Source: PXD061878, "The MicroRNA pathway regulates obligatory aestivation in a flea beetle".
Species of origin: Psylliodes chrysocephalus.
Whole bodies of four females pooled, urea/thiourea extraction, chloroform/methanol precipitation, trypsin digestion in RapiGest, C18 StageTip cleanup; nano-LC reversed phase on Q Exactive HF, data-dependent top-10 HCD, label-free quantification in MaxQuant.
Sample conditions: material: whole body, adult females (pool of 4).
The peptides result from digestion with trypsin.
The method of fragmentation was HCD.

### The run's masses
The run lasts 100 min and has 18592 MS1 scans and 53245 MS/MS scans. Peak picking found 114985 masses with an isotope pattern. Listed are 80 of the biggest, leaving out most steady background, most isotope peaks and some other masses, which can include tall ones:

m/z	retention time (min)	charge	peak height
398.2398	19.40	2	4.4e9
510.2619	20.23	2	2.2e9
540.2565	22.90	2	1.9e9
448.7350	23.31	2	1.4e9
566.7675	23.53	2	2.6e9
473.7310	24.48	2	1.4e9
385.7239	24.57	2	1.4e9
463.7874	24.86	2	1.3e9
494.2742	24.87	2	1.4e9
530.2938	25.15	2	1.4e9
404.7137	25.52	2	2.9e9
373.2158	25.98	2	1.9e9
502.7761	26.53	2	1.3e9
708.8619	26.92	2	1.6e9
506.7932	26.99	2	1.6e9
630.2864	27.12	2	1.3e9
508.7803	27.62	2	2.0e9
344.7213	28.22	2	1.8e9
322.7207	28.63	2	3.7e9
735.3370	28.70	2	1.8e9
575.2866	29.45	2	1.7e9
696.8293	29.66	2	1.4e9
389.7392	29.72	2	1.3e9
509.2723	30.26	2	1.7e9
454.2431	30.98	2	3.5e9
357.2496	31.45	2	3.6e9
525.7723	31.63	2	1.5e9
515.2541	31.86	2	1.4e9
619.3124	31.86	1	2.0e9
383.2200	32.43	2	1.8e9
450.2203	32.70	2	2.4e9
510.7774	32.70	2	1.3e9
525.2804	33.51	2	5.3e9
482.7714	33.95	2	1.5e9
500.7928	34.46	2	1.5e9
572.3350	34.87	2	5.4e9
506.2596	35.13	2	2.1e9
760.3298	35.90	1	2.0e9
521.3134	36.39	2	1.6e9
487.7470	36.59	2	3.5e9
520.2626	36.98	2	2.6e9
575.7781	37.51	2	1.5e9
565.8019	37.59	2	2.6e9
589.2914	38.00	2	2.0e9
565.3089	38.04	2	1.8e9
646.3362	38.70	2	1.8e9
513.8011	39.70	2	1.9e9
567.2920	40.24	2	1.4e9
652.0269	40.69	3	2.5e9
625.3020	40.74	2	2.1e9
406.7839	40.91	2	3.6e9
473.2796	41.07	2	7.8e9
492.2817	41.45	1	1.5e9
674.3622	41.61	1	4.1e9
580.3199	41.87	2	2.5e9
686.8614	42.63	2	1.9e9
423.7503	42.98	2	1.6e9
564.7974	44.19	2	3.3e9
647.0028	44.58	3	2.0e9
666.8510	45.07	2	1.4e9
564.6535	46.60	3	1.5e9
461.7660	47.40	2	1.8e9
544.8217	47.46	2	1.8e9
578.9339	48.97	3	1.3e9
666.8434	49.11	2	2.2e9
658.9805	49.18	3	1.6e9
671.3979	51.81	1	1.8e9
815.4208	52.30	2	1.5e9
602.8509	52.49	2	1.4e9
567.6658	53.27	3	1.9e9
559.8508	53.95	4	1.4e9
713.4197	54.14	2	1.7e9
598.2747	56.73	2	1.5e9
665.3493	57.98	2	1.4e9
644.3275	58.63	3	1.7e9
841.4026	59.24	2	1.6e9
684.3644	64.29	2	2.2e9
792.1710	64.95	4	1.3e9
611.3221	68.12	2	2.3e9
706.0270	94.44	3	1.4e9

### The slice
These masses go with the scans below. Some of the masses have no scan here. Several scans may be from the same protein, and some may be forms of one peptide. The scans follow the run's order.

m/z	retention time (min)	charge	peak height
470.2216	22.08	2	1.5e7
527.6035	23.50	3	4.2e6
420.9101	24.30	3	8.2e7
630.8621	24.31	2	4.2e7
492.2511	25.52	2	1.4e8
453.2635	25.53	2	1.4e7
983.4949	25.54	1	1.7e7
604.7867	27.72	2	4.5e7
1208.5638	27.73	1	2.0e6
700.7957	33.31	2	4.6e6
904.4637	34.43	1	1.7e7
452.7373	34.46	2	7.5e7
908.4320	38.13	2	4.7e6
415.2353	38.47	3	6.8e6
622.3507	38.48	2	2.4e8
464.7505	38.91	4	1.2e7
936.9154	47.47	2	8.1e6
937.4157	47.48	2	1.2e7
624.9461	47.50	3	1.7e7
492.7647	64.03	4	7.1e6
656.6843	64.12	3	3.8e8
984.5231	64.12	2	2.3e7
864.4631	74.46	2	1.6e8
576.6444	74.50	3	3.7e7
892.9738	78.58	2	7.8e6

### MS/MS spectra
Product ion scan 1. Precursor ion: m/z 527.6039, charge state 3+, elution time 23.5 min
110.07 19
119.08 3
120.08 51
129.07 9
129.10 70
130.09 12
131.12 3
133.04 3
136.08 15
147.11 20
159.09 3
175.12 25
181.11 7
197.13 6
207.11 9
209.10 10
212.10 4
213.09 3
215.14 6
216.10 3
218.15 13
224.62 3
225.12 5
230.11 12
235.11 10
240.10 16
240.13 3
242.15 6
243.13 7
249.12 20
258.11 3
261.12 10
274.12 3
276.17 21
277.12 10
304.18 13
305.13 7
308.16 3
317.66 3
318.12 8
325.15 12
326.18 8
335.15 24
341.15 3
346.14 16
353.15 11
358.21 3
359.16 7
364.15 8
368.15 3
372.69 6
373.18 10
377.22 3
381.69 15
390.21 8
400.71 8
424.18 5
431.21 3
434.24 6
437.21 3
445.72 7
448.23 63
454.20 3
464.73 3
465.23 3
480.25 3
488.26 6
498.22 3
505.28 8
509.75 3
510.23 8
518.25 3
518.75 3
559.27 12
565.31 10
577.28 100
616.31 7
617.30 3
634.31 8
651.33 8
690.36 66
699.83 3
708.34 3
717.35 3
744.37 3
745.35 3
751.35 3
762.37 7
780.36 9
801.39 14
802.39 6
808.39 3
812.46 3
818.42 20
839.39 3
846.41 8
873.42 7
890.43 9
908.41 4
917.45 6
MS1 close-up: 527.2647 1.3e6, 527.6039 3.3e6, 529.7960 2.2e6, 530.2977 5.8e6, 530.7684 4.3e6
Putative IDs:
#1 FKTQEQQLELC[+57.0215]R via the M+1 peak (high, 98%)
From: Malic enzyme (PSYICH_LOCUS2611, A0A9P0CCI7)
Peaks accounted for:
- immonium F, 120.08
- immonium C(cam), 133.04
- y1, 175.12
- internal TQ-H2O, 212.10
- internal LE-CO, 215.14
- y3 2+, 224.62
- internal LE-H2O, 225.12
- internal TQ, 230.11
- internal QE-H2O, 240.10
- internal QL, 242.15
- internal LE, 243.13
- internal QE, 258.11
- internal LC[+57.0215], 274.12
- b2, 276.17
- b5 2+, 317.66
- y2-NH3, 318.12
- y2, 335.15
- internal TQE-H2O, 341.15
- internal KTQ, 358.21
- internal TQE, 359.16
- b6-H2O 2+, 372.69
- b6-NH3 2+, 373.18
- b3, 377.22
- b6 2+, 381.69
- y6-H2O 2+, 400.71
- y3-NH3, 431.21
- b7-NH3 2+, 437.21
- b7 2+, 445.72
- y3, 448.23
- y7-H2O 2+, 464.73
- y7-NH3 2+, 465.23
- b4, 505.28
- y4-H2O, 559.27
- y4, 577.28
- b5-H2O, 616.31
- b5, 634.31
- y5, 690.36
- b6-H2O, 744.37
- b6-NH3, 745.35
- b6, 762.37
- y6-NH3, 801.39
- y6, 818.42
- b7-NH3, 873.42
- b7, 890.43

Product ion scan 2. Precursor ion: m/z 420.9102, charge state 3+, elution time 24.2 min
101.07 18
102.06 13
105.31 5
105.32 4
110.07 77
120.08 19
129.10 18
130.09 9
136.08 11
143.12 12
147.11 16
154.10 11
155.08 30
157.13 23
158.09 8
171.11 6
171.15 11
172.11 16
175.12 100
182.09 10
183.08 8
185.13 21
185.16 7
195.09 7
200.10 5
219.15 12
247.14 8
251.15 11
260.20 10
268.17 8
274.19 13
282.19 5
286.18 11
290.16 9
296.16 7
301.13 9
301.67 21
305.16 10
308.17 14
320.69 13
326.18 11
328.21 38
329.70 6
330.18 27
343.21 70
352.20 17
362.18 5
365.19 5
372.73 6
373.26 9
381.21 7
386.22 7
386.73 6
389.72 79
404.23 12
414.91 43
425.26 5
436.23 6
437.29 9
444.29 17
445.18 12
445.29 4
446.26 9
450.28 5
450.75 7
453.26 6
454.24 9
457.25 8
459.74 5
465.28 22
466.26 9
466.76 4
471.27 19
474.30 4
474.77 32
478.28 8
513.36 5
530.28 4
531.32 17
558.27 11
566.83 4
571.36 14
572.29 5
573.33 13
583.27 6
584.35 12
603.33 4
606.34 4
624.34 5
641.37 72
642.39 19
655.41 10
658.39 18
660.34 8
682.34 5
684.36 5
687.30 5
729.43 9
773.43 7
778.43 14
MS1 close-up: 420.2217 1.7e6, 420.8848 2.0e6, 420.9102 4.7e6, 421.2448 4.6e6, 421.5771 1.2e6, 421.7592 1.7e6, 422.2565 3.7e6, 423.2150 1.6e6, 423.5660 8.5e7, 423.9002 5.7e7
Putative IDs:
#1 QALGIHGLQPAR (high, 99%)
From: Malic enzyme (PSYICH_LOCUS2611, A0A9P0CCI7)
Peaks accounted for:
- a1, 101.07
- immonium H, 110.07
- internal LG-CO, 143.12
- internal AL-CO, 157.13
- y1-NH3, 158.09
- internal LG, 171.11
- y3 2+, 172.11
- y1, 175.12
- b2-H2O, 182.09
- b2-NH3, 183.08
- internal AL, 185.13
- internal HG, 195.09
- b2, 200.10
- internal IH, 251.15
- b3-NH3, 296.16
- b6-H2O 2+, 301.67
- internal GIH, 308.17
- y3-NH3, 326.18
- b7-H2O 2+, 330.18
- y3, 343.21
- b4-H2O, 352.20
- internal GIHG, 365.19
- y7-NH3 2+, 381.21
- b8-H2O 2+, 386.73
- y7 2+, 389.72
- precursor-H2O 3+, 414.91
- internal HGLQ, 436.23
- y8 2+, 446.26
- b9-H2O 2+, 450.75
- y4-H2O, 453.26
- y4-NH3, 454.24
- b5-H2O, 465.28
- b5-NH3, 466.26
- y4, 471.27
- y9 2+, 474.77
- y10 2+, 531.32
- y11 2+, 566.83
- y5, 584.35
- b6-NH3, 603.33
- y6-NH3, 624.34
- y6, 641.37
- b7-NH3, 660.34
- b8-NH3, 773.43
- y7, 778.43

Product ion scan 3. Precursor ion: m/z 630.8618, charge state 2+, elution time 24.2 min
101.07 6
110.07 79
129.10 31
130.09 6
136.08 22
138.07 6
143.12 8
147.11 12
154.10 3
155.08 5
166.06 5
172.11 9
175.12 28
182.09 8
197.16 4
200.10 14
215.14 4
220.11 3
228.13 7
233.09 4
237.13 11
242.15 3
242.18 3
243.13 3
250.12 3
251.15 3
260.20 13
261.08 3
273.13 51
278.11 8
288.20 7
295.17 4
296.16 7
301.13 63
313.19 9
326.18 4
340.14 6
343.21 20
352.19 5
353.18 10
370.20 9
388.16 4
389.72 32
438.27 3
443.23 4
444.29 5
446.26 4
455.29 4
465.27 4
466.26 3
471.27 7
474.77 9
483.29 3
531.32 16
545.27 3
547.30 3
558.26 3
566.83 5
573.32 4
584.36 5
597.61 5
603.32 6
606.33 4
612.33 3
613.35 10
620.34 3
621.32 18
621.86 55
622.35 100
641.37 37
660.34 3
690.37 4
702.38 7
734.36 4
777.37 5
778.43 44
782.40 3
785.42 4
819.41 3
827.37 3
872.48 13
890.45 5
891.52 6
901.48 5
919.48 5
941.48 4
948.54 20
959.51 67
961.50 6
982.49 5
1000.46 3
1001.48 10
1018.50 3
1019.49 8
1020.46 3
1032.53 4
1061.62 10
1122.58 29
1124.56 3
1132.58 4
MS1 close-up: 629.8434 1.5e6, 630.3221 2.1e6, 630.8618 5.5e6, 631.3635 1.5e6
The same neutral mass as scan 2, in a different charge state and at about the same time. The peaks in common include scan 2's y5, y6, y7, y7 2+, y8 2+, y9 2+, y10 2+ and y11 2+.
Putative IDs:
#1 QALGIHGLQPAR (high, 99%)
From: Malic enzyme (PSYICH_LOCUS2611, A0A9P0CCI7)
Peaks accounted for:
- a1, 101.07
- immonium H, 110.07
- a2, 172.11
- y1, 175.12
- b2-H2O, 182.09
- b2, 200.10
- internal IH, 251.15
- b3-H2O, 295.17
- b3-NH3, 296.16
- b3, 313.19
- y3-NH3, 326.18
- y3, 343.21
- b4-H2O, 352.19
- b4-NH3, 353.18
- b4, 370.20
- y7 2+, 389.72
- y8 2+, 446.26
- a5, 455.29
- b5-H2O, 465.27
- b5-NH3, 466.26
- y4, 471.27
- y9 2+, 474.77
- b5, 483.29
- y10 2+, 531.32
- y11 2+, 566.83
- y5, 584.36
- b6-NH3, 603.32
- precursor-H2O 2+, 621.86
- precursor-NH3 2+, 622.35
- y6, 641.37
- b7-NH3, 660.34
- y7, 778.43
- y8, 891.52
- b9-NH3, 901.48
- y9, 948.54
- y10, 1061.62

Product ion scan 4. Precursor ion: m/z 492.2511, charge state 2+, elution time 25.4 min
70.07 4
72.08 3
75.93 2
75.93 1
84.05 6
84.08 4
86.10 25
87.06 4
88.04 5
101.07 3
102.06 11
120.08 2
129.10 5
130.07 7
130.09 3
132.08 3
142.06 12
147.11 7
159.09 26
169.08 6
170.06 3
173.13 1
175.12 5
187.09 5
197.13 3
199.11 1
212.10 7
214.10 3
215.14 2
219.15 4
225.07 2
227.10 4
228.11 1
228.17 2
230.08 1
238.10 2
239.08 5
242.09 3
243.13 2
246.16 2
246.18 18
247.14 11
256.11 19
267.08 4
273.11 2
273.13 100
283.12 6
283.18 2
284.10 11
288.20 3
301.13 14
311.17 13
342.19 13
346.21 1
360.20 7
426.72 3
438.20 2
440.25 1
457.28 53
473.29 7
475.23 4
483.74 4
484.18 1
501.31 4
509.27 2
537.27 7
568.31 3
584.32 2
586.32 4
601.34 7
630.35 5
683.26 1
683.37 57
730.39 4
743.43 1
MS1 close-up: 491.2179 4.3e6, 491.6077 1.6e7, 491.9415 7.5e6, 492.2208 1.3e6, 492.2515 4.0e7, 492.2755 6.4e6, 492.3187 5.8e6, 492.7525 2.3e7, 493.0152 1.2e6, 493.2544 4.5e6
Putative IDs:
#1 NWPEPNVK (fairly high, 85%)
From: Malic enzyme (PSYICH_LOCUS2611, A0A9P0CCI7)
Peaks accounted for:
- immonium P, 70.07
- immonium V, 72.08
- immonium E-H2O, 84.05
- immonium K-NH3, 84.08
- a1, 87.06
- immonium E, 102.06
- y1-H2O, 129.10
- y1-NH3, 130.09
- y1, 147.11
- immonium W, 159.09
- internal PE-CO, 199.11
- internal PN, 212.10
- internal PE, 227.10
- y2-H2O, 228.17
- y2, 246.18
- a2, 273.13
- b2-H2O, 283.12
- b2-NH3, 284.10
- b2, 301.13
- internal PNV, 311.17
- y6 2+, 342.19
- y7-NH3 2+, 426.72
- internal PEPN, 438.20
- y4-NH3, 440.25
- y4, 457.28
- precursor-NH3 2+, 483.74
- internal PEPNV, 537.27
- y5-H2O, 568.31
- y5, 586.32
- y6, 683.37
Apparently also in the isolation window: KATSIEIEQLNAR (3+), giving y1 175.12, y2 246.16, y3 360.20, y4 473.29, b5 501.31, y5 601.34, b6 630.35, y6 730.39, b7 743.43

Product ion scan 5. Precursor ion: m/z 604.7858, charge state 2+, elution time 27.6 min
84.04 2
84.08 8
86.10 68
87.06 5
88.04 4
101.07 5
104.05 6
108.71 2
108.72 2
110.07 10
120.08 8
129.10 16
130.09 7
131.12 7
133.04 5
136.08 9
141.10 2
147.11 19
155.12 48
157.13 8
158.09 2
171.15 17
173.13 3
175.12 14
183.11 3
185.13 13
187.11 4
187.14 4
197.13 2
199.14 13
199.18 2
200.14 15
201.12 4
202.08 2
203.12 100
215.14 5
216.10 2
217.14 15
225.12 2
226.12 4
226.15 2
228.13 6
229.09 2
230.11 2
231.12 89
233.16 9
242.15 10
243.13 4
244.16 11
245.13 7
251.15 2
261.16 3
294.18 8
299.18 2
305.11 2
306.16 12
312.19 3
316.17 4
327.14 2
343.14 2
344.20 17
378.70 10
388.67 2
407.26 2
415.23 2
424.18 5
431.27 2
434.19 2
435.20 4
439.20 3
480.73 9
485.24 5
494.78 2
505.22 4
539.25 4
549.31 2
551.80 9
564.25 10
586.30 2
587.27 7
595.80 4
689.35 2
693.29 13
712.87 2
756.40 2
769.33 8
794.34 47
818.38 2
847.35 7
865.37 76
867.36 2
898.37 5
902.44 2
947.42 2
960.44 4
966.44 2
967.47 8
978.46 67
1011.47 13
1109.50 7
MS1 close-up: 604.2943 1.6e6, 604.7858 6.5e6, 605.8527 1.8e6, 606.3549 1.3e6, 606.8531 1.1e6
Putative IDs:
#1 VMIATEEEMR (high, 99%)
From: NADH dehydrogenase [ubiquinone] 1 beta subcomplex subunit 7 (PSYICH_LOCUS15451, A0A9P0DB35)
Peaks accounted for:
- immonium E-H2O, 84.04
- immonium L/I, 86.10
- immonium M, 104.05
- internal IA-CO, 157.13
- y1-NH3, 158.09
- y1, 175.12
- internal IA, 185.13
- a2, 203.12
- internal MI-CO, 217.14
- b2, 231.12
- internal MI, 245.13
- y2, 306.16
- internal MIA, 316.17
- b3, 344.20
- y6-H2O 2+, 388.67
- b4, 415.23
- y7-H2O 2+, 424.18
- y3, 435.20
- y8-H2O 2+, 480.73
- y4, 564.25
- y5, 693.29
- y6, 794.34
- y7-H2O, 847.35
- y7, 865.37
- y8-H2O, 960.44
- y8, 978.46
- y9, 1109.50
Apparently also in the isolation window: VVLEYTADDGK (2+), giving y1 147.11, b2 199.14, y4 434.19, y5 505.22, y7 769.33, y8 898.37, y9 1011.47

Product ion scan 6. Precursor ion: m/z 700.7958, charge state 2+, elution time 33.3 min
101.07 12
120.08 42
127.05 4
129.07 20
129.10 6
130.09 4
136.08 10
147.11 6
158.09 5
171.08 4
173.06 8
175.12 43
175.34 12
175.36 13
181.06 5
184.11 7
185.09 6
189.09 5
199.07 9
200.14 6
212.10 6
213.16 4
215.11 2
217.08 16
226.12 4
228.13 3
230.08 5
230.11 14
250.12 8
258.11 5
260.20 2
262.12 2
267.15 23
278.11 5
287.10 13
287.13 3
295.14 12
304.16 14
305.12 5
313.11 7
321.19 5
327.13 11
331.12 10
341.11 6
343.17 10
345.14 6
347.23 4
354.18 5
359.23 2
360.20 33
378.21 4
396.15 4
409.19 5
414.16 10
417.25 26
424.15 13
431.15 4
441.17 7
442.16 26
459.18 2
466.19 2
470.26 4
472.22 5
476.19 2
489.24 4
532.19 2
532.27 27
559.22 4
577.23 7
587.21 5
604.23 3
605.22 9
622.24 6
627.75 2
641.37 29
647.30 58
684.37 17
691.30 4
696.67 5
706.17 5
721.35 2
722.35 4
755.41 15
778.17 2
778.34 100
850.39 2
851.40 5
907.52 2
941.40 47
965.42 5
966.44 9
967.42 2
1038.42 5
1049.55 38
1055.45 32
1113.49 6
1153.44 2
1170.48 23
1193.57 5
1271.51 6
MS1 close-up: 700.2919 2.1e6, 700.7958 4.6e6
Putative IDs: no peptide assigned

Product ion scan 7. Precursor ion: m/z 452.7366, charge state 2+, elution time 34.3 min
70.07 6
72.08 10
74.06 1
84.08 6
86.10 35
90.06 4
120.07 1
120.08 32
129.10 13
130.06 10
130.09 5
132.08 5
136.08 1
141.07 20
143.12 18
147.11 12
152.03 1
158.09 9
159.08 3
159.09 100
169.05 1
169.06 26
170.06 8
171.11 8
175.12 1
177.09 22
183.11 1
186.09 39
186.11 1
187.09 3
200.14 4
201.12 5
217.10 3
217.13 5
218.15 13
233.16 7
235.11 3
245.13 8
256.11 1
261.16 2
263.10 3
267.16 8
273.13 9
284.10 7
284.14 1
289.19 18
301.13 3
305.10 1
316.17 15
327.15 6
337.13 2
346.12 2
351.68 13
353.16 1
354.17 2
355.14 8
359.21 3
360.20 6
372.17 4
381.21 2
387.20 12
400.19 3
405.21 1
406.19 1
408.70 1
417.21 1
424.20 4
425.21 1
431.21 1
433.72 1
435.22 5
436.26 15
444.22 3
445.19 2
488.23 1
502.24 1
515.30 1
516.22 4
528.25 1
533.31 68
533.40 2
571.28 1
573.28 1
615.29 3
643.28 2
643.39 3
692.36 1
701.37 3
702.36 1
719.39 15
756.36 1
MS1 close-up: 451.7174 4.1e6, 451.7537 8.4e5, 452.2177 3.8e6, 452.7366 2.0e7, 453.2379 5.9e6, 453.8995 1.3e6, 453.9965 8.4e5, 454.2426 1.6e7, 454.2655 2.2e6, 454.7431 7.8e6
Putative IDs:
#1 ANWPFAAK (high, 99%)
From: NADH dehydrogenase [ubiquinone] 1 beta subcomplex subunit 7 (PSYICH_LOCUS15451, A0A9P0DB35)
Peaks accounted for:
- immonium P, 70.07
- immonium K-NH3, 84.08
- immonium F, 120.08
- y1-H2O, 129.10
- y1-NH3, 130.09
- y1, 147.11
- a2, 158.09
- immonium W, 159.09
- b2-NH3, 169.06
- b2, 186.09
- b2 13C, 187.09
- y2-H2O, 200.14
- y2-NH3, 201.12
- internal PF-CO, 217.13
- y2, 218.15
- internal PF, 245.13
- y5 2+, 267.16
- internal NW-CO, 273.13
- y3, 289.19
- internal NW, 301.13
- internal PFA, 316.17
- y6-NH3 2+, 351.68
- b3-NH3, 355.14
- y6 2+, 360.20
- b3, 372.17
- internal PFAA, 387.20
- y7-NH3 2+, 408.70
- internal WPF, 431.21
- y4, 436.26
- precursor-NH3 2+, 444.22
- internal WPFA, 502.24
- y5, 533.31
- y6-NH3, 702.36
- y6, 719.39

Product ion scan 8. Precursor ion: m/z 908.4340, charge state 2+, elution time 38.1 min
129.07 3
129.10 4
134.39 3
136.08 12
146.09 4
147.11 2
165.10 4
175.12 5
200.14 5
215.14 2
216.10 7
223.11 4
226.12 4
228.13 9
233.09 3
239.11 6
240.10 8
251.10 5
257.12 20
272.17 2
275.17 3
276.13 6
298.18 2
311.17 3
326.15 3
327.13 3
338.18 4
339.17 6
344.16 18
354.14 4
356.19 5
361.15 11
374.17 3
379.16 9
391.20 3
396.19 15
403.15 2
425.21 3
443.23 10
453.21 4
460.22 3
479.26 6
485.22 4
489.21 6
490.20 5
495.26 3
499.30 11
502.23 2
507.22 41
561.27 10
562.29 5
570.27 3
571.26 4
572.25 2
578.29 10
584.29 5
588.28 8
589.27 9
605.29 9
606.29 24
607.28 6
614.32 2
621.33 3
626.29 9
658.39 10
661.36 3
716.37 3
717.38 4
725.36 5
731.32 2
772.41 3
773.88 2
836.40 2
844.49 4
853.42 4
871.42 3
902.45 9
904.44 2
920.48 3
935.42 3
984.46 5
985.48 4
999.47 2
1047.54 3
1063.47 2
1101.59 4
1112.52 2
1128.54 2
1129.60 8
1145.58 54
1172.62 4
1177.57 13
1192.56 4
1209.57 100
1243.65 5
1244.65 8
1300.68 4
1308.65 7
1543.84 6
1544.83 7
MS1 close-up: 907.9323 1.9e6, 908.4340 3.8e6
Putative IDs: none found

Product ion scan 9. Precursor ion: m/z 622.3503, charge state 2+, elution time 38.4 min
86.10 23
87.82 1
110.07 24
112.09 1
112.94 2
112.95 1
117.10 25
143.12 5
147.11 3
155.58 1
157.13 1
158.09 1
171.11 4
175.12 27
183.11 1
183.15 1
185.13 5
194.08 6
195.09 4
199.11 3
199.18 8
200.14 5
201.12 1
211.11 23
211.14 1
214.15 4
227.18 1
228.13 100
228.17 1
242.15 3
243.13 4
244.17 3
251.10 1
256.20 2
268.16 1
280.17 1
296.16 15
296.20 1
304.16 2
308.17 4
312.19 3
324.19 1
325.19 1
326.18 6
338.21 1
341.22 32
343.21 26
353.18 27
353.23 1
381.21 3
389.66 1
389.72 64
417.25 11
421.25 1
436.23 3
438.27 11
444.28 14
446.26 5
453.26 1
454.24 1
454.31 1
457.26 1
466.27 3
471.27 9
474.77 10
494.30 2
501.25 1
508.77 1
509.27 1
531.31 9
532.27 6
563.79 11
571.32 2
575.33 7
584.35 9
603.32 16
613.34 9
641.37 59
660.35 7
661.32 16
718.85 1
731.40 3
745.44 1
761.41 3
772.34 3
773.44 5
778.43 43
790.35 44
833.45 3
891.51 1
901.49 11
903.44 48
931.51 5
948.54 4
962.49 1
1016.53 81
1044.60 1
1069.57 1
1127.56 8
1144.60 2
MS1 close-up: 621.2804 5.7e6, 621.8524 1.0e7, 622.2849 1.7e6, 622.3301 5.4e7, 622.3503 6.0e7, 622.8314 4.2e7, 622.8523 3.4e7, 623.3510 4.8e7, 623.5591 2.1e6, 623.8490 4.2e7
Relative to scan 2, the neutral mass is about 17.02 Da lighter. The peaks in common include that scan's y4, y5, y6, y7, y7 2+, y8 2+, y9 2+ and y10 2+.
Putative IDs:
#1 [-17.0265]-QALGIHGLQPAR (high, 99%)
From: Malic enzyme (PSYICH_LOCUS2611, A0A9P0CCI7)
Peaks accounted for:
- immonium L/I, 86.10
- immonium H, 110.07
- immonium R-NH3, 112.09
- internal LG-CO, 143.12
- internal AL-CO, 157.13
- y1-NH3, 158.09
- internal LG, 171.11
- y1, 175.12
- internal AL, 185.13
- internal HG, 195.09
- internal LQ-CO, 214.15
- internal LQ, 242.15
- a3, 268.16
- b3, 296.16
- internal GIH, 308.17
- a4, 325.19
- y3-NH3, 326.18
- y3, 343.21
- b4, 353.18
- y7 2+, 389.72
- internal LGIH, 421.25
- internal HGLQ, 436.23
- a5, 438.27
- y8 2+, 446.26
- y4-H2O, 453.26
- y4-NH3, 454.24
- b5, 466.27
- y4, 471.27
- y9 2+, 474.77
- y10 2+, 531.31
- a6, 575.33
- y5, 584.35
- b6, 603.32
- precursor-H2O 2+, 613.34
- y6, 641.37
- b7, 660.35
- y7-NH3, 761.41
- y7, 778.43
- y8, 891.51
- b9, 901.49
- y9-NH3, 931.51
- y9, 948.54
- y10-NH3, 1044.60
- b11, 1069.57
Apparently also in the isolation window: VQLIEEDLER (2+), giving b2 228.13, y2 304.16, b3 341.22, y3 417.25, y4 532.27, y5 661.32, y6 790.35, y7 903.44, y8 1016.53

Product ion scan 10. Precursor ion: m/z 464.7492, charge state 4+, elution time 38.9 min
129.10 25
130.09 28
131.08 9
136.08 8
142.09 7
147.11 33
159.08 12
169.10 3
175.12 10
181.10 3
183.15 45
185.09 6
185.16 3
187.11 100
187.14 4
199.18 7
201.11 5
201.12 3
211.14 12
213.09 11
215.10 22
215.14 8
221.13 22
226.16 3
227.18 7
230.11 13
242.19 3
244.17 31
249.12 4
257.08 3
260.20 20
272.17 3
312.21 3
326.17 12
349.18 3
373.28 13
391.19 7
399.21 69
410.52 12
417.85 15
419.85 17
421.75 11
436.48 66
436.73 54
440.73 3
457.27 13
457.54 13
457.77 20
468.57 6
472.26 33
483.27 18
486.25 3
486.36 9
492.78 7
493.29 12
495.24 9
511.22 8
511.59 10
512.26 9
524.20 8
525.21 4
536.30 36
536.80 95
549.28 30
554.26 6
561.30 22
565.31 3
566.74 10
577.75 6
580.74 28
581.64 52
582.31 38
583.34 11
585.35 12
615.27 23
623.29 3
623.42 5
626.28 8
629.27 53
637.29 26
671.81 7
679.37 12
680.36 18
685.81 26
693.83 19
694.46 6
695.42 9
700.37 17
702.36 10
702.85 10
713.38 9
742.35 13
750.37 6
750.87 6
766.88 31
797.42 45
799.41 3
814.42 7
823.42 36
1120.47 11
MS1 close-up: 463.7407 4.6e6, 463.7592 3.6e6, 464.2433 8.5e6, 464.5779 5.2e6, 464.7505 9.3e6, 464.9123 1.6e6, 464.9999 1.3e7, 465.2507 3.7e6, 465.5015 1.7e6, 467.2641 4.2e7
Putative IDs:
#1 IPLEDRDYC[+57.0215]AHLLLK (high, 99%)
From: NADH dehydrogenase [ubiquinone] 1 beta subcomplex subunit 7 (PSYICH_LOCUS15451, A0A9P0DB35)
Peaks accounted for:
- y1-H2O, 129.10
- y1-NH3, 130.09
- immonium Y, 136.08
- y1, 147.11
- a2, 183.15
- y3 2+, 187.14
- b2, 211.14
- y2-H2O, 242.19
- y2, 260.20
- y5 2+, 312.21
- y3, 373.28
- y14 4+, 436.48
- y14 4+ 13C, 436.73
- b11 3+, 457.54
- y11 3+, 468.57
- y4, 486.36
- b12 3+, 495.24
- y12 3+, 511.59
- y13 3+, 549.28
- y14 3+, 581.64
- y5, 623.42
- b11 2+, 685.81
- y6, 694.46
- y11 2+, 702.36
- b12 2+, 742.35
- y12 2+, 766.88
- y13-H2O 2+, 814.42
- y13 2+, 823.42

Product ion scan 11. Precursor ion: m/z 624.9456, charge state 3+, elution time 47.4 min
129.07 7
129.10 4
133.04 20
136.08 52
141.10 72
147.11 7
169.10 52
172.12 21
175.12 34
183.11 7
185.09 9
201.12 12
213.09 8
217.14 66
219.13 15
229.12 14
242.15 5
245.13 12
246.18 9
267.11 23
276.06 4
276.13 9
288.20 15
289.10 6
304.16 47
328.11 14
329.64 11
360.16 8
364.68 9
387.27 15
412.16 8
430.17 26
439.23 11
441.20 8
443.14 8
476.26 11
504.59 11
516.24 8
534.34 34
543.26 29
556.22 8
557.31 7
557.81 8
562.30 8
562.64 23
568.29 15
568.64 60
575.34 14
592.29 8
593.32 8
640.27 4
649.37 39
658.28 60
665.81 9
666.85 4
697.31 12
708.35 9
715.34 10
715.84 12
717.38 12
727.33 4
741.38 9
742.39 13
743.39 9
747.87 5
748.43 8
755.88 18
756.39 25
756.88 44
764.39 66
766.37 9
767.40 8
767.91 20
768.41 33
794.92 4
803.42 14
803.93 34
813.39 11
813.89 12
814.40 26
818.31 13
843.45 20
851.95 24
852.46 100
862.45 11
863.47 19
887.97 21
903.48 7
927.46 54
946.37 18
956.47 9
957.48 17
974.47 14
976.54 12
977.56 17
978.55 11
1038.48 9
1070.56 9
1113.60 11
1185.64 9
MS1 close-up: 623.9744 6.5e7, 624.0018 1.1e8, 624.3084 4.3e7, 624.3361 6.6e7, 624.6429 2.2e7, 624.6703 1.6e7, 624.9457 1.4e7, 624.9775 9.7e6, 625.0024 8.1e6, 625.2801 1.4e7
Putative IDs:
#1 HEYLDC[+57.0215]QYDDFVIR (high, 99%)
From: NADH dehydrogenase [ubiquinone] 1 beta subcomplex subunit 7 (PSYICH_LOCUS15451, A0A9P0DB35)
Peaks accounted for:
- immonium C(cam), 133.04
- immonium Y, 136.08
- y1, 175.12
- b2, 267.11
- y2, 288.20
- b5 2+, 329.64
- y3, 387.27
- b3-H2O, 412.16
- b3, 430.17
- y4, 534.34
- b4, 543.26
- b5-H2O, 640.27
- y5, 649.37
- b5, 658.28
- y6, 764.39
- b6, 818.31
- y7, 927.46
- b7, 946.37
- y8-NH3, 1038.48

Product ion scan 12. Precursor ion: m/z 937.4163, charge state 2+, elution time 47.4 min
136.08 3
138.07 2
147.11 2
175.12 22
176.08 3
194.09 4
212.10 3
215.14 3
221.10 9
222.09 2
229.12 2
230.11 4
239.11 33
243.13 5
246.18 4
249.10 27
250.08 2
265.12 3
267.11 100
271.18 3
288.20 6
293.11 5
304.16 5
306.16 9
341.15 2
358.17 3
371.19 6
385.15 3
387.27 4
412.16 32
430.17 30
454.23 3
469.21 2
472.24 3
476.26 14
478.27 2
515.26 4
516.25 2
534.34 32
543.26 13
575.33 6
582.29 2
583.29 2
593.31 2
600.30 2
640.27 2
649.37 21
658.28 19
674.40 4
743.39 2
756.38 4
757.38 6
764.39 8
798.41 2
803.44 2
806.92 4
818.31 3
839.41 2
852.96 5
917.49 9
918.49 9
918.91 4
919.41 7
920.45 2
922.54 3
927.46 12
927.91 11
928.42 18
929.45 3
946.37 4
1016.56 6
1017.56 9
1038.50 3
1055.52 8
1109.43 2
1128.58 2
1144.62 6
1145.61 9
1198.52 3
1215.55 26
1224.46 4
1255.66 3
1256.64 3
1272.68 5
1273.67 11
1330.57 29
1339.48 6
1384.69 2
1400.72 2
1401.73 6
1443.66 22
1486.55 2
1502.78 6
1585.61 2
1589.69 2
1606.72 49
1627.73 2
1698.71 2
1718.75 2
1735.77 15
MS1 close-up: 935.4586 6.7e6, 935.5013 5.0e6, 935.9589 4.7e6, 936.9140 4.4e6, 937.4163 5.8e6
Putative IDs:
#1 HEYLDC[+57.0215]QYDDFVIR via the M+1 peak (high, 99%)
From: NADH dehydrogenase [ubiquinone] 1 beta subcomplex subunit 7 (PSYICH_LOCUS15451, A0A9P0DB35)
Peaks accounted for:
- immonium Y, 136.08
- y1, 175.12
- internal LD, 229.12
- a2, 239.11
- b2-H2O, 249.10
- internal EY-CO, 265.12
- b2, 267.11
- y2-NH3, 271.18
- y2, 288.20
- internal EY, 293.11
- y3, 387.27
- b3-H2O, 412.16
- b3, 430.17
- a4, 515.26
- y4, 534.34
- b4, 543.26
- b5-H2O, 640.27
- y5, 649.37
- b5, 658.28
- y6, 764.39
- b6, 818.31
- y7, 927.46
- precursor-H2O 2+, 927.91
- precursor-H2O 2+ 13C, 928.42
- b7, 946.37
- y8, 1055.52
- b8, 1109.43
- y9-NH3, 1198.52
- y9, 1215.55
- b9, 1224.46
- y10, 1330.57
- b10, 1339.48
- y11, 1443.66
- b11, 1486.55
- b12, 1585.61
- y12-NH3, 1589.69
- y12, 1606.72
- b13, 1698.71
- y13-NH3, 1718.75
- y13, 1735.77

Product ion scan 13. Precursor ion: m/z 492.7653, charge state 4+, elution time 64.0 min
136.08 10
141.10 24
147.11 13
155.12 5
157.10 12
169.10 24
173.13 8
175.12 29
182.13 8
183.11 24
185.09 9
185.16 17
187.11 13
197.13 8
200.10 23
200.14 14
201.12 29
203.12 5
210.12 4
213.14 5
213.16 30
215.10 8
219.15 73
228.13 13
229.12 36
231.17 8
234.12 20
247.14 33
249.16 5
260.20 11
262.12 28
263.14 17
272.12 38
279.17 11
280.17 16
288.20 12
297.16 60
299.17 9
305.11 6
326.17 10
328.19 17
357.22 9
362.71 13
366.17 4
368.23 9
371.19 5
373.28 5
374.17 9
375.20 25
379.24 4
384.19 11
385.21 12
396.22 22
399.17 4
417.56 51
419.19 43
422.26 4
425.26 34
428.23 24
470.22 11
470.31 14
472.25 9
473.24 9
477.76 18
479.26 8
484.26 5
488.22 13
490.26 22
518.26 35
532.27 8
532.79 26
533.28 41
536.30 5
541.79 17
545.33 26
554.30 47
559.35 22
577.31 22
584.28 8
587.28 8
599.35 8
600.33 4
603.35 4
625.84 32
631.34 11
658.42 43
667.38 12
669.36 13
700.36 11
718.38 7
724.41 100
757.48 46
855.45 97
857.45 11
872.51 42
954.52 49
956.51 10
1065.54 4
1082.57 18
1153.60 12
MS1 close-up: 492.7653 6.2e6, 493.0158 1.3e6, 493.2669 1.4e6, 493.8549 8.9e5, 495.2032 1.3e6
Putative IDs:
#1 FVGDVLSPAQVMGIEHLR (high, 99%)
From: Malic enzyme (PSYICH_LOCUS2611, A0A9P0CCI7)
Peaks accounted for:
- internal PA-CO, 141.10
- internal VG, 157.10
- internal PA, 169.10
- internal LS-CO, 173.13
- y1, 175.12
- internal LS-H2O, 183.11
- internal SP, 185.09
- internal VL-CO, 185.16
- internal DV-CO, 187.11
- internal AQ, 200.10
- internal QV-CO, 200.14
- internal LS, 201.12
- y3 2+, 213.14
- internal VL, 213.16
- internal DV, 215.10
- a2, 219.15
- internal QV, 228.13
- b2, 247.14
- internal VGD, 272.12
- y2, 288.20
- internal PAQ, 297.16
- internal AQV, 299.17
- internal DVL, 328.19
- y6 2+, 362.71
- internal VGDV, 371.19
- internal SPAQ, 384.19
- y10 3+, 385.21
- internal PAQV, 396.22
- y11 3+, 417.56
- b4, 419.19
- y3, 425.26
- y7 2+, 428.23
- y8 2+, 477.76
- y13 3+, 484.26
- a5, 490.26
- b5, 518.26
- y9-H2O 2+, 532.79
- y9-NH3 2+, 533.28
- y4-H2O, 536.30
- y9 2+, 541.79
- y4, 554.30
- y10 2+, 577.31
- internal PAQVMG, 584.28
- a6, 603.35
- y11 2+, 625.84
- b6, 631.34
- b7-H2O, 700.36
- b7, 718.38
- y6, 724.41
- y7, 855.45
- y8, 954.52
- y9-NH3, 1065.54
- y9, 1082.57
- y10, 1153.60

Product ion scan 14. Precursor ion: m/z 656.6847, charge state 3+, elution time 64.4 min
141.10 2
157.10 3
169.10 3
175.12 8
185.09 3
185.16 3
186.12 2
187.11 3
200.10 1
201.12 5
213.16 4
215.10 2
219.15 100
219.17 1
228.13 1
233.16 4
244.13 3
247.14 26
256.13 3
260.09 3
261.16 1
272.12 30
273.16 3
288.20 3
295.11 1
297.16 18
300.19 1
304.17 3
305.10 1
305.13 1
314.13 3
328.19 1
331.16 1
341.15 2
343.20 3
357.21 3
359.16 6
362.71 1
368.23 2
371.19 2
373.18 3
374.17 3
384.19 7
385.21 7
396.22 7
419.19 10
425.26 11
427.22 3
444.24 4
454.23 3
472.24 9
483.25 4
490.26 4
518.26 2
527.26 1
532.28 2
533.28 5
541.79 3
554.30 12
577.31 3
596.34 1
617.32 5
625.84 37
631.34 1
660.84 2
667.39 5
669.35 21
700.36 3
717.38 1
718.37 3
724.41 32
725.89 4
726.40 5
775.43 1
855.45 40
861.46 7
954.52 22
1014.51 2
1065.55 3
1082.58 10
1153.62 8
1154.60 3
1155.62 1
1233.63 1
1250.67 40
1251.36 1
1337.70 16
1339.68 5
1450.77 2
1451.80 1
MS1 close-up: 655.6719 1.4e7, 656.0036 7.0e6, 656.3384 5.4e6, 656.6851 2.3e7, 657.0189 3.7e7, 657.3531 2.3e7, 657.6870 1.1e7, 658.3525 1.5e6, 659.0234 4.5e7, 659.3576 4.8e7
Same neutral mass as scan 13, at another charge and at about the same time. Shared peaks include scan 13's y6 2+, y7, y8, y9, y9 2+, y10, y10 2+ and y11 2+.
Putative IDs:
#1 FVGDVLSPAQVMGIEHLR (high, 99%)
From: Malic enzyme (PSYICH_LOCUS2611, A0A9P0CCI7)
Peaks accounted for:
- internal PA-CO, 141.10
- internal VG, 157.10
- internal PA, 169.10
- y1, 175.12
- internal SP, 185.09
- internal VL-CO, 185.16
- internal DV-CO, 187.11
- internal AQ, 200.10
- internal LS, 201.12
- internal VL, 213.16
- internal DV, 215.10
- a2, 219.15
- internal QV, 228.13
- b2, 247.14
- internal SPA, 256.13
- internal VGD, 272.12
- y2, 288.20
- internal PAQ, 297.16
- internal VLS, 300.19
- b3, 304.17
- internal DVL, 328.19
- y6 2+, 362.71
- internal VGDV, 371.19
- internal SPAQ, 384.19
- internal GDVL, 385.21
- internal PAQV, 396.22
- b4, 419.19
- y3, 425.26
- a5, 490.26
- b5, 518.26
- internal PAQVM, 527.26
- y9-NH3 2+, 533.28
- y9 2+, 541.79
- y4, 554.30
- y10 2+, 577.31
- y11-NH3 2+, 617.32
- y11 2+, 625.84
- b6, 631.34
- y12-NH3 2+, 660.84
- y5, 667.39
- y12 2+, 669.35
- b7-H2O, 700.36
- y13-NH3 2+, 717.38
- b7, 718.37
- y6, 724.41
- y13 2+, 725.89
- y14 2+, 775.43
- y7, 855.45
- y16 2+, 861.46
- y8, 954.52
- y9-NH3, 1065.55
- y9, 1082.58
- y10, 1153.62
- y11-NH3, 1233.63
- y11, 1250.67
- y12, 1337.70
- y13, 1450.77

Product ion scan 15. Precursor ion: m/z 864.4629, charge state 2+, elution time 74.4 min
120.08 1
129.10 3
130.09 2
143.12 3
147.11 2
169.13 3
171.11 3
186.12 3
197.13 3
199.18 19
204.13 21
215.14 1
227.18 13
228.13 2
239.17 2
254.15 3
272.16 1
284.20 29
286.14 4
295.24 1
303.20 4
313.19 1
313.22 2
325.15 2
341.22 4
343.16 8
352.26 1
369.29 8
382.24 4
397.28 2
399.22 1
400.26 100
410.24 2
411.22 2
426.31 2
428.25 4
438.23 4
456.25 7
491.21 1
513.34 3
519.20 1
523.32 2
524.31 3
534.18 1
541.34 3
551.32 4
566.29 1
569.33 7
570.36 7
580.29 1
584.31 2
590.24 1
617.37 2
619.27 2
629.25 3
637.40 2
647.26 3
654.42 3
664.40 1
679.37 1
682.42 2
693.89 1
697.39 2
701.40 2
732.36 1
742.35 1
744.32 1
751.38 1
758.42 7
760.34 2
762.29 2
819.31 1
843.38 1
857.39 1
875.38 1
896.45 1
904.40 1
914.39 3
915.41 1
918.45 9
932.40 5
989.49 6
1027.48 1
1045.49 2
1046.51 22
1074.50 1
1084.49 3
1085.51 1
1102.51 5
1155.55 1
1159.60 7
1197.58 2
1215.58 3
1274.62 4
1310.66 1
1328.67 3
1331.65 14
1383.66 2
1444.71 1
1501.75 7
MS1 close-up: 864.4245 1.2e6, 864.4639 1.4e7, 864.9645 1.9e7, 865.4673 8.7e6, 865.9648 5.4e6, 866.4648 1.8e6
Putative IDs:
#1 ILGLGDLGAC[+57.0215]GMGIPVGK (high, 99%)
From: Malic enzyme (PSYICH_LOCUS2611, A0A9P0CCI7)
Peaks accounted for:
- y1-H2O, 129.10
- y1-NH3, 130.09
- internal LG-CO, 143.12
- y1, 147.11
- internal PV-CO, 169.13
- internal LG, 171.11
- y2-H2O, 186.12
- internal PV, 197.13
- a2, 199.18
- y2, 204.13
- b2, 227.18
- internal GLG, 228.13
- internal PVG, 254.15
- b3, 284.20
- internal LGD, 286.14
- y3, 303.20
- internal LGLG, 341.22
- internal GLGD, 343.16
- a4, 369.29
- y4-H2O, 382.24
- b4, 397.28
- internal LGDL, 399.22
- y4, 400.26
- y5, 513.34
- a6, 541.34
- b6-H2O, 551.32
- b6, 569.33
- y6, 570.36
- a7, 654.42
- b7-H2O, 664.40
- b7, 682.42
- y7, 701.40
- y16 2+, 751.38
- y8, 758.42
- y9, 918.45
- y10, 989.49
- y11, 1046.51
- y12, 1159.60
- b13-H2O, 1197.58
- b13, 1215.58
- y13, 1274.62
- b14-H2O, 1310.66
- b14, 1328.67
- y14, 1331.65
- y16, 1501.75

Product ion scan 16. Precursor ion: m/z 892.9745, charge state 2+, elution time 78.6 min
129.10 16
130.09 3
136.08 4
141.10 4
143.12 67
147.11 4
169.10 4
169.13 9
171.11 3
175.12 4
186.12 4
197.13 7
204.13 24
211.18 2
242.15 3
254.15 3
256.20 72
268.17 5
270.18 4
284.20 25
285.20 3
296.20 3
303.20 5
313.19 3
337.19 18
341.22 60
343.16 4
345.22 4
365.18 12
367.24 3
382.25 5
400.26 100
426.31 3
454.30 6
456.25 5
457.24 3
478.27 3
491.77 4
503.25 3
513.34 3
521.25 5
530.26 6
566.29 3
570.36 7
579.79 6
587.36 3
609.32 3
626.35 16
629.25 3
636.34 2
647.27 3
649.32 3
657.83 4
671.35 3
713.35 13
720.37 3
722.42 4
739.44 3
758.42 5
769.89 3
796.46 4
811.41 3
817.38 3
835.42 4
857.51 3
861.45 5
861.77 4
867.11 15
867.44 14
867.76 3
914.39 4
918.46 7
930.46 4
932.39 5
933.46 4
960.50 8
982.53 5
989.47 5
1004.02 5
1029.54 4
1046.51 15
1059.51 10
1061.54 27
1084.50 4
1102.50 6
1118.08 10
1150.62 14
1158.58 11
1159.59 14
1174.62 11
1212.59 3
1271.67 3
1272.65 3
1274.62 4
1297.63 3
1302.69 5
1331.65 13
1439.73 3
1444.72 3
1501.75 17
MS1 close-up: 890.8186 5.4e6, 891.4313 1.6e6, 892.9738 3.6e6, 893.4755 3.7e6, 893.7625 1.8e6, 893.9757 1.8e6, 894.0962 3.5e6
Relative to scan 15, the neutral mass is about 57.02 Da heavier. The peaks in common include that scan's y6, y8, y9, y11, y12, y13, y14 and y16. Moved by the same mass: that scan's b2 to 284.20, b3 to 341.22, b4 to 454.30, b6 to 626.35, b7 to 739.44.
Putative IDs:
#1 [+57.0215]-ILGLGDLGAC[+57.0215]GMGIPVGK (fairly high, 85%)
From: Malic enzyme (PSYICH_LOCUS2611, A0A9P0CCI7)
Peaks accounted for:
- y1-H2O, 129.10
- y1-NH3, 130.09
- a1, 143.12
- y1, 147.11
- internal PV-CO, 169.13
- b1, 171.11
- y2-H2O, 186.12
- internal PV, 197.13
- y2, 204.13
- internal LGA, 242.15
- internal PVG, 254.15
- a2, 256.20
- internal GIP, 268.17
- b2, 284.20
- y3, 303.20
- b3, 341.22
- internal GLGD, 343.16
- internal GIPV, 367.24
- y4-H2O, 382.25
- y4, 400.26
- a4, 426.31
- b4, 454.30
- y5, 513.34
- y6, 570.36
- b6, 626.35
- b7, 739.44
- y8, 758.42
- b8, 796.46
- y9, 918.46
- y11, 1046.51
- y12, 1159.59
- y13, 1274.62
- y14, 1331.65
- y15, 1444.72
- y16, 1501.75

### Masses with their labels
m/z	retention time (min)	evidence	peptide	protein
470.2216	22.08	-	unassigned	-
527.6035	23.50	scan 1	FKTQEQQLELC[+57.0215]R via the M+1 peak	Malic enzyme (A0A9P0CCI7)
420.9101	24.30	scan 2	QALGIHGLQPAR	Malic enzyme (A0A9P0CCI7)
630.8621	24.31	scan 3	QALGIHGLQPAR	Malic enzyme (A0A9P0CCI7)
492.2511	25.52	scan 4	NWPEPNVK	Malic enzyme (A0A9P0CCI7)
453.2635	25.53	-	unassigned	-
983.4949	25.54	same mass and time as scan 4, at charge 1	NWPEPNVK	Malic enzyme (A0A9P0CCI7)
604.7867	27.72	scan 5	VMIATEEEMR	NADH dehydrogenase [ubiquinone] 1 beta subcomplex subunit 7 (A0A9P0DB35)
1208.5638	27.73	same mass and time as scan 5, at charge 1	VMIATEEEMR	NADH dehydrogenase [ubiquinone] 1 beta subcomplex subunit 7 (A0A9P0DB35)
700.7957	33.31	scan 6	unassigned	-
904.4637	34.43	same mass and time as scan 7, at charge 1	ANWPFAAK	NADH dehydrogenase [ubiquinone] 1 beta subcomplex subunit 7 (A0A9P0DB35)
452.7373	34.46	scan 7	ANWPFAAK	NADH dehydrogenase [ubiquinone] 1 beta subcomplex subunit 7 (A0A9P0DB35)
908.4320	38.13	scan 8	unassigned	-
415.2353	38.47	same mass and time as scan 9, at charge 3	[-17.0265]-QALGIHGLQPAR	Malic enzyme (A0A9P0CCI7)
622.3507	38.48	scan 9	[-17.0265]-QALGIHGLQPAR	Malic enzyme (A0A9P0CCI7)
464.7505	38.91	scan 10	IPLEDRDYC[+57.0215]AHLLLK	NADH dehydrogenase [ubiquinone] 1 beta subcomplex subunit 7 (A0A9P0DB35)
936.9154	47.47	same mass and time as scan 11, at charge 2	HEYLDC[+57.0215]QYDDFVIR	NADH dehydrogenase [ubiquinone] 1 beta subcomplex subunit 7 (A0A9P0DB35)
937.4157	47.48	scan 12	HEYLDC[+57.0215]QYDDFVIR via the M+1 peak	NADH dehydrogenase [ubiquinone] 1 beta subcomplex subunit 7 (A0A9P0DB35)
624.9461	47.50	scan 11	HEYLDC[+57.0215]QYDDFVIR	NADH dehydrogenase [ubiquinone] 1 beta subcomplex subunit 7 (A0A9P0DB35)
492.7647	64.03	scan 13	FVGDVLSPAQVMGIEHLR	Malic enzyme (A0A9P0CCI7)
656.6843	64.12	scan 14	FVGDVLSPAQVMGIEHLR	Malic enzyme (A0A9P0CCI7)
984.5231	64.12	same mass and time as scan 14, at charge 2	FVGDVLSPAQVMGIEHLR	Malic enzyme (A0A9P0CCI7)
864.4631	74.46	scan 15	ILGLGDLGAC[+57.0215]GMGIPVGK	Malic enzyme (A0A9P0CCI7)
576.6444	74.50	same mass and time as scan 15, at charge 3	ILGLGDLGAC[+57.0215]GMGIPVGK	Malic enzyme (A0A9P0CCI7)
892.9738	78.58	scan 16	[+57.0215]-ILGLGDLGAC[+57.0215]GMGIPVGK	Malic enzyme (A0A9P0CCI7)

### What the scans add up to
- Scans 1, 2, 3, 4, 9, 13, 14, 15 and 16: 5 peptides of Malic enzyme (PSYICH_LOCUS2611, A0A9P0CCI7). These scans cover residues 38-55, 71-94, 174-181 and 191-208 of its 613 residues.
- Scans 5, 7, 10, 11 and 12: 4 peptides of NADH dehydrogenase [ubiquinone] 1 beta subcomplex subunit 7 (PSYICH_LOCUS15451, A0A9P0DB35). These scans cover residues 45-54, 58-72, 79-86 and 92-105 of its 121 residues.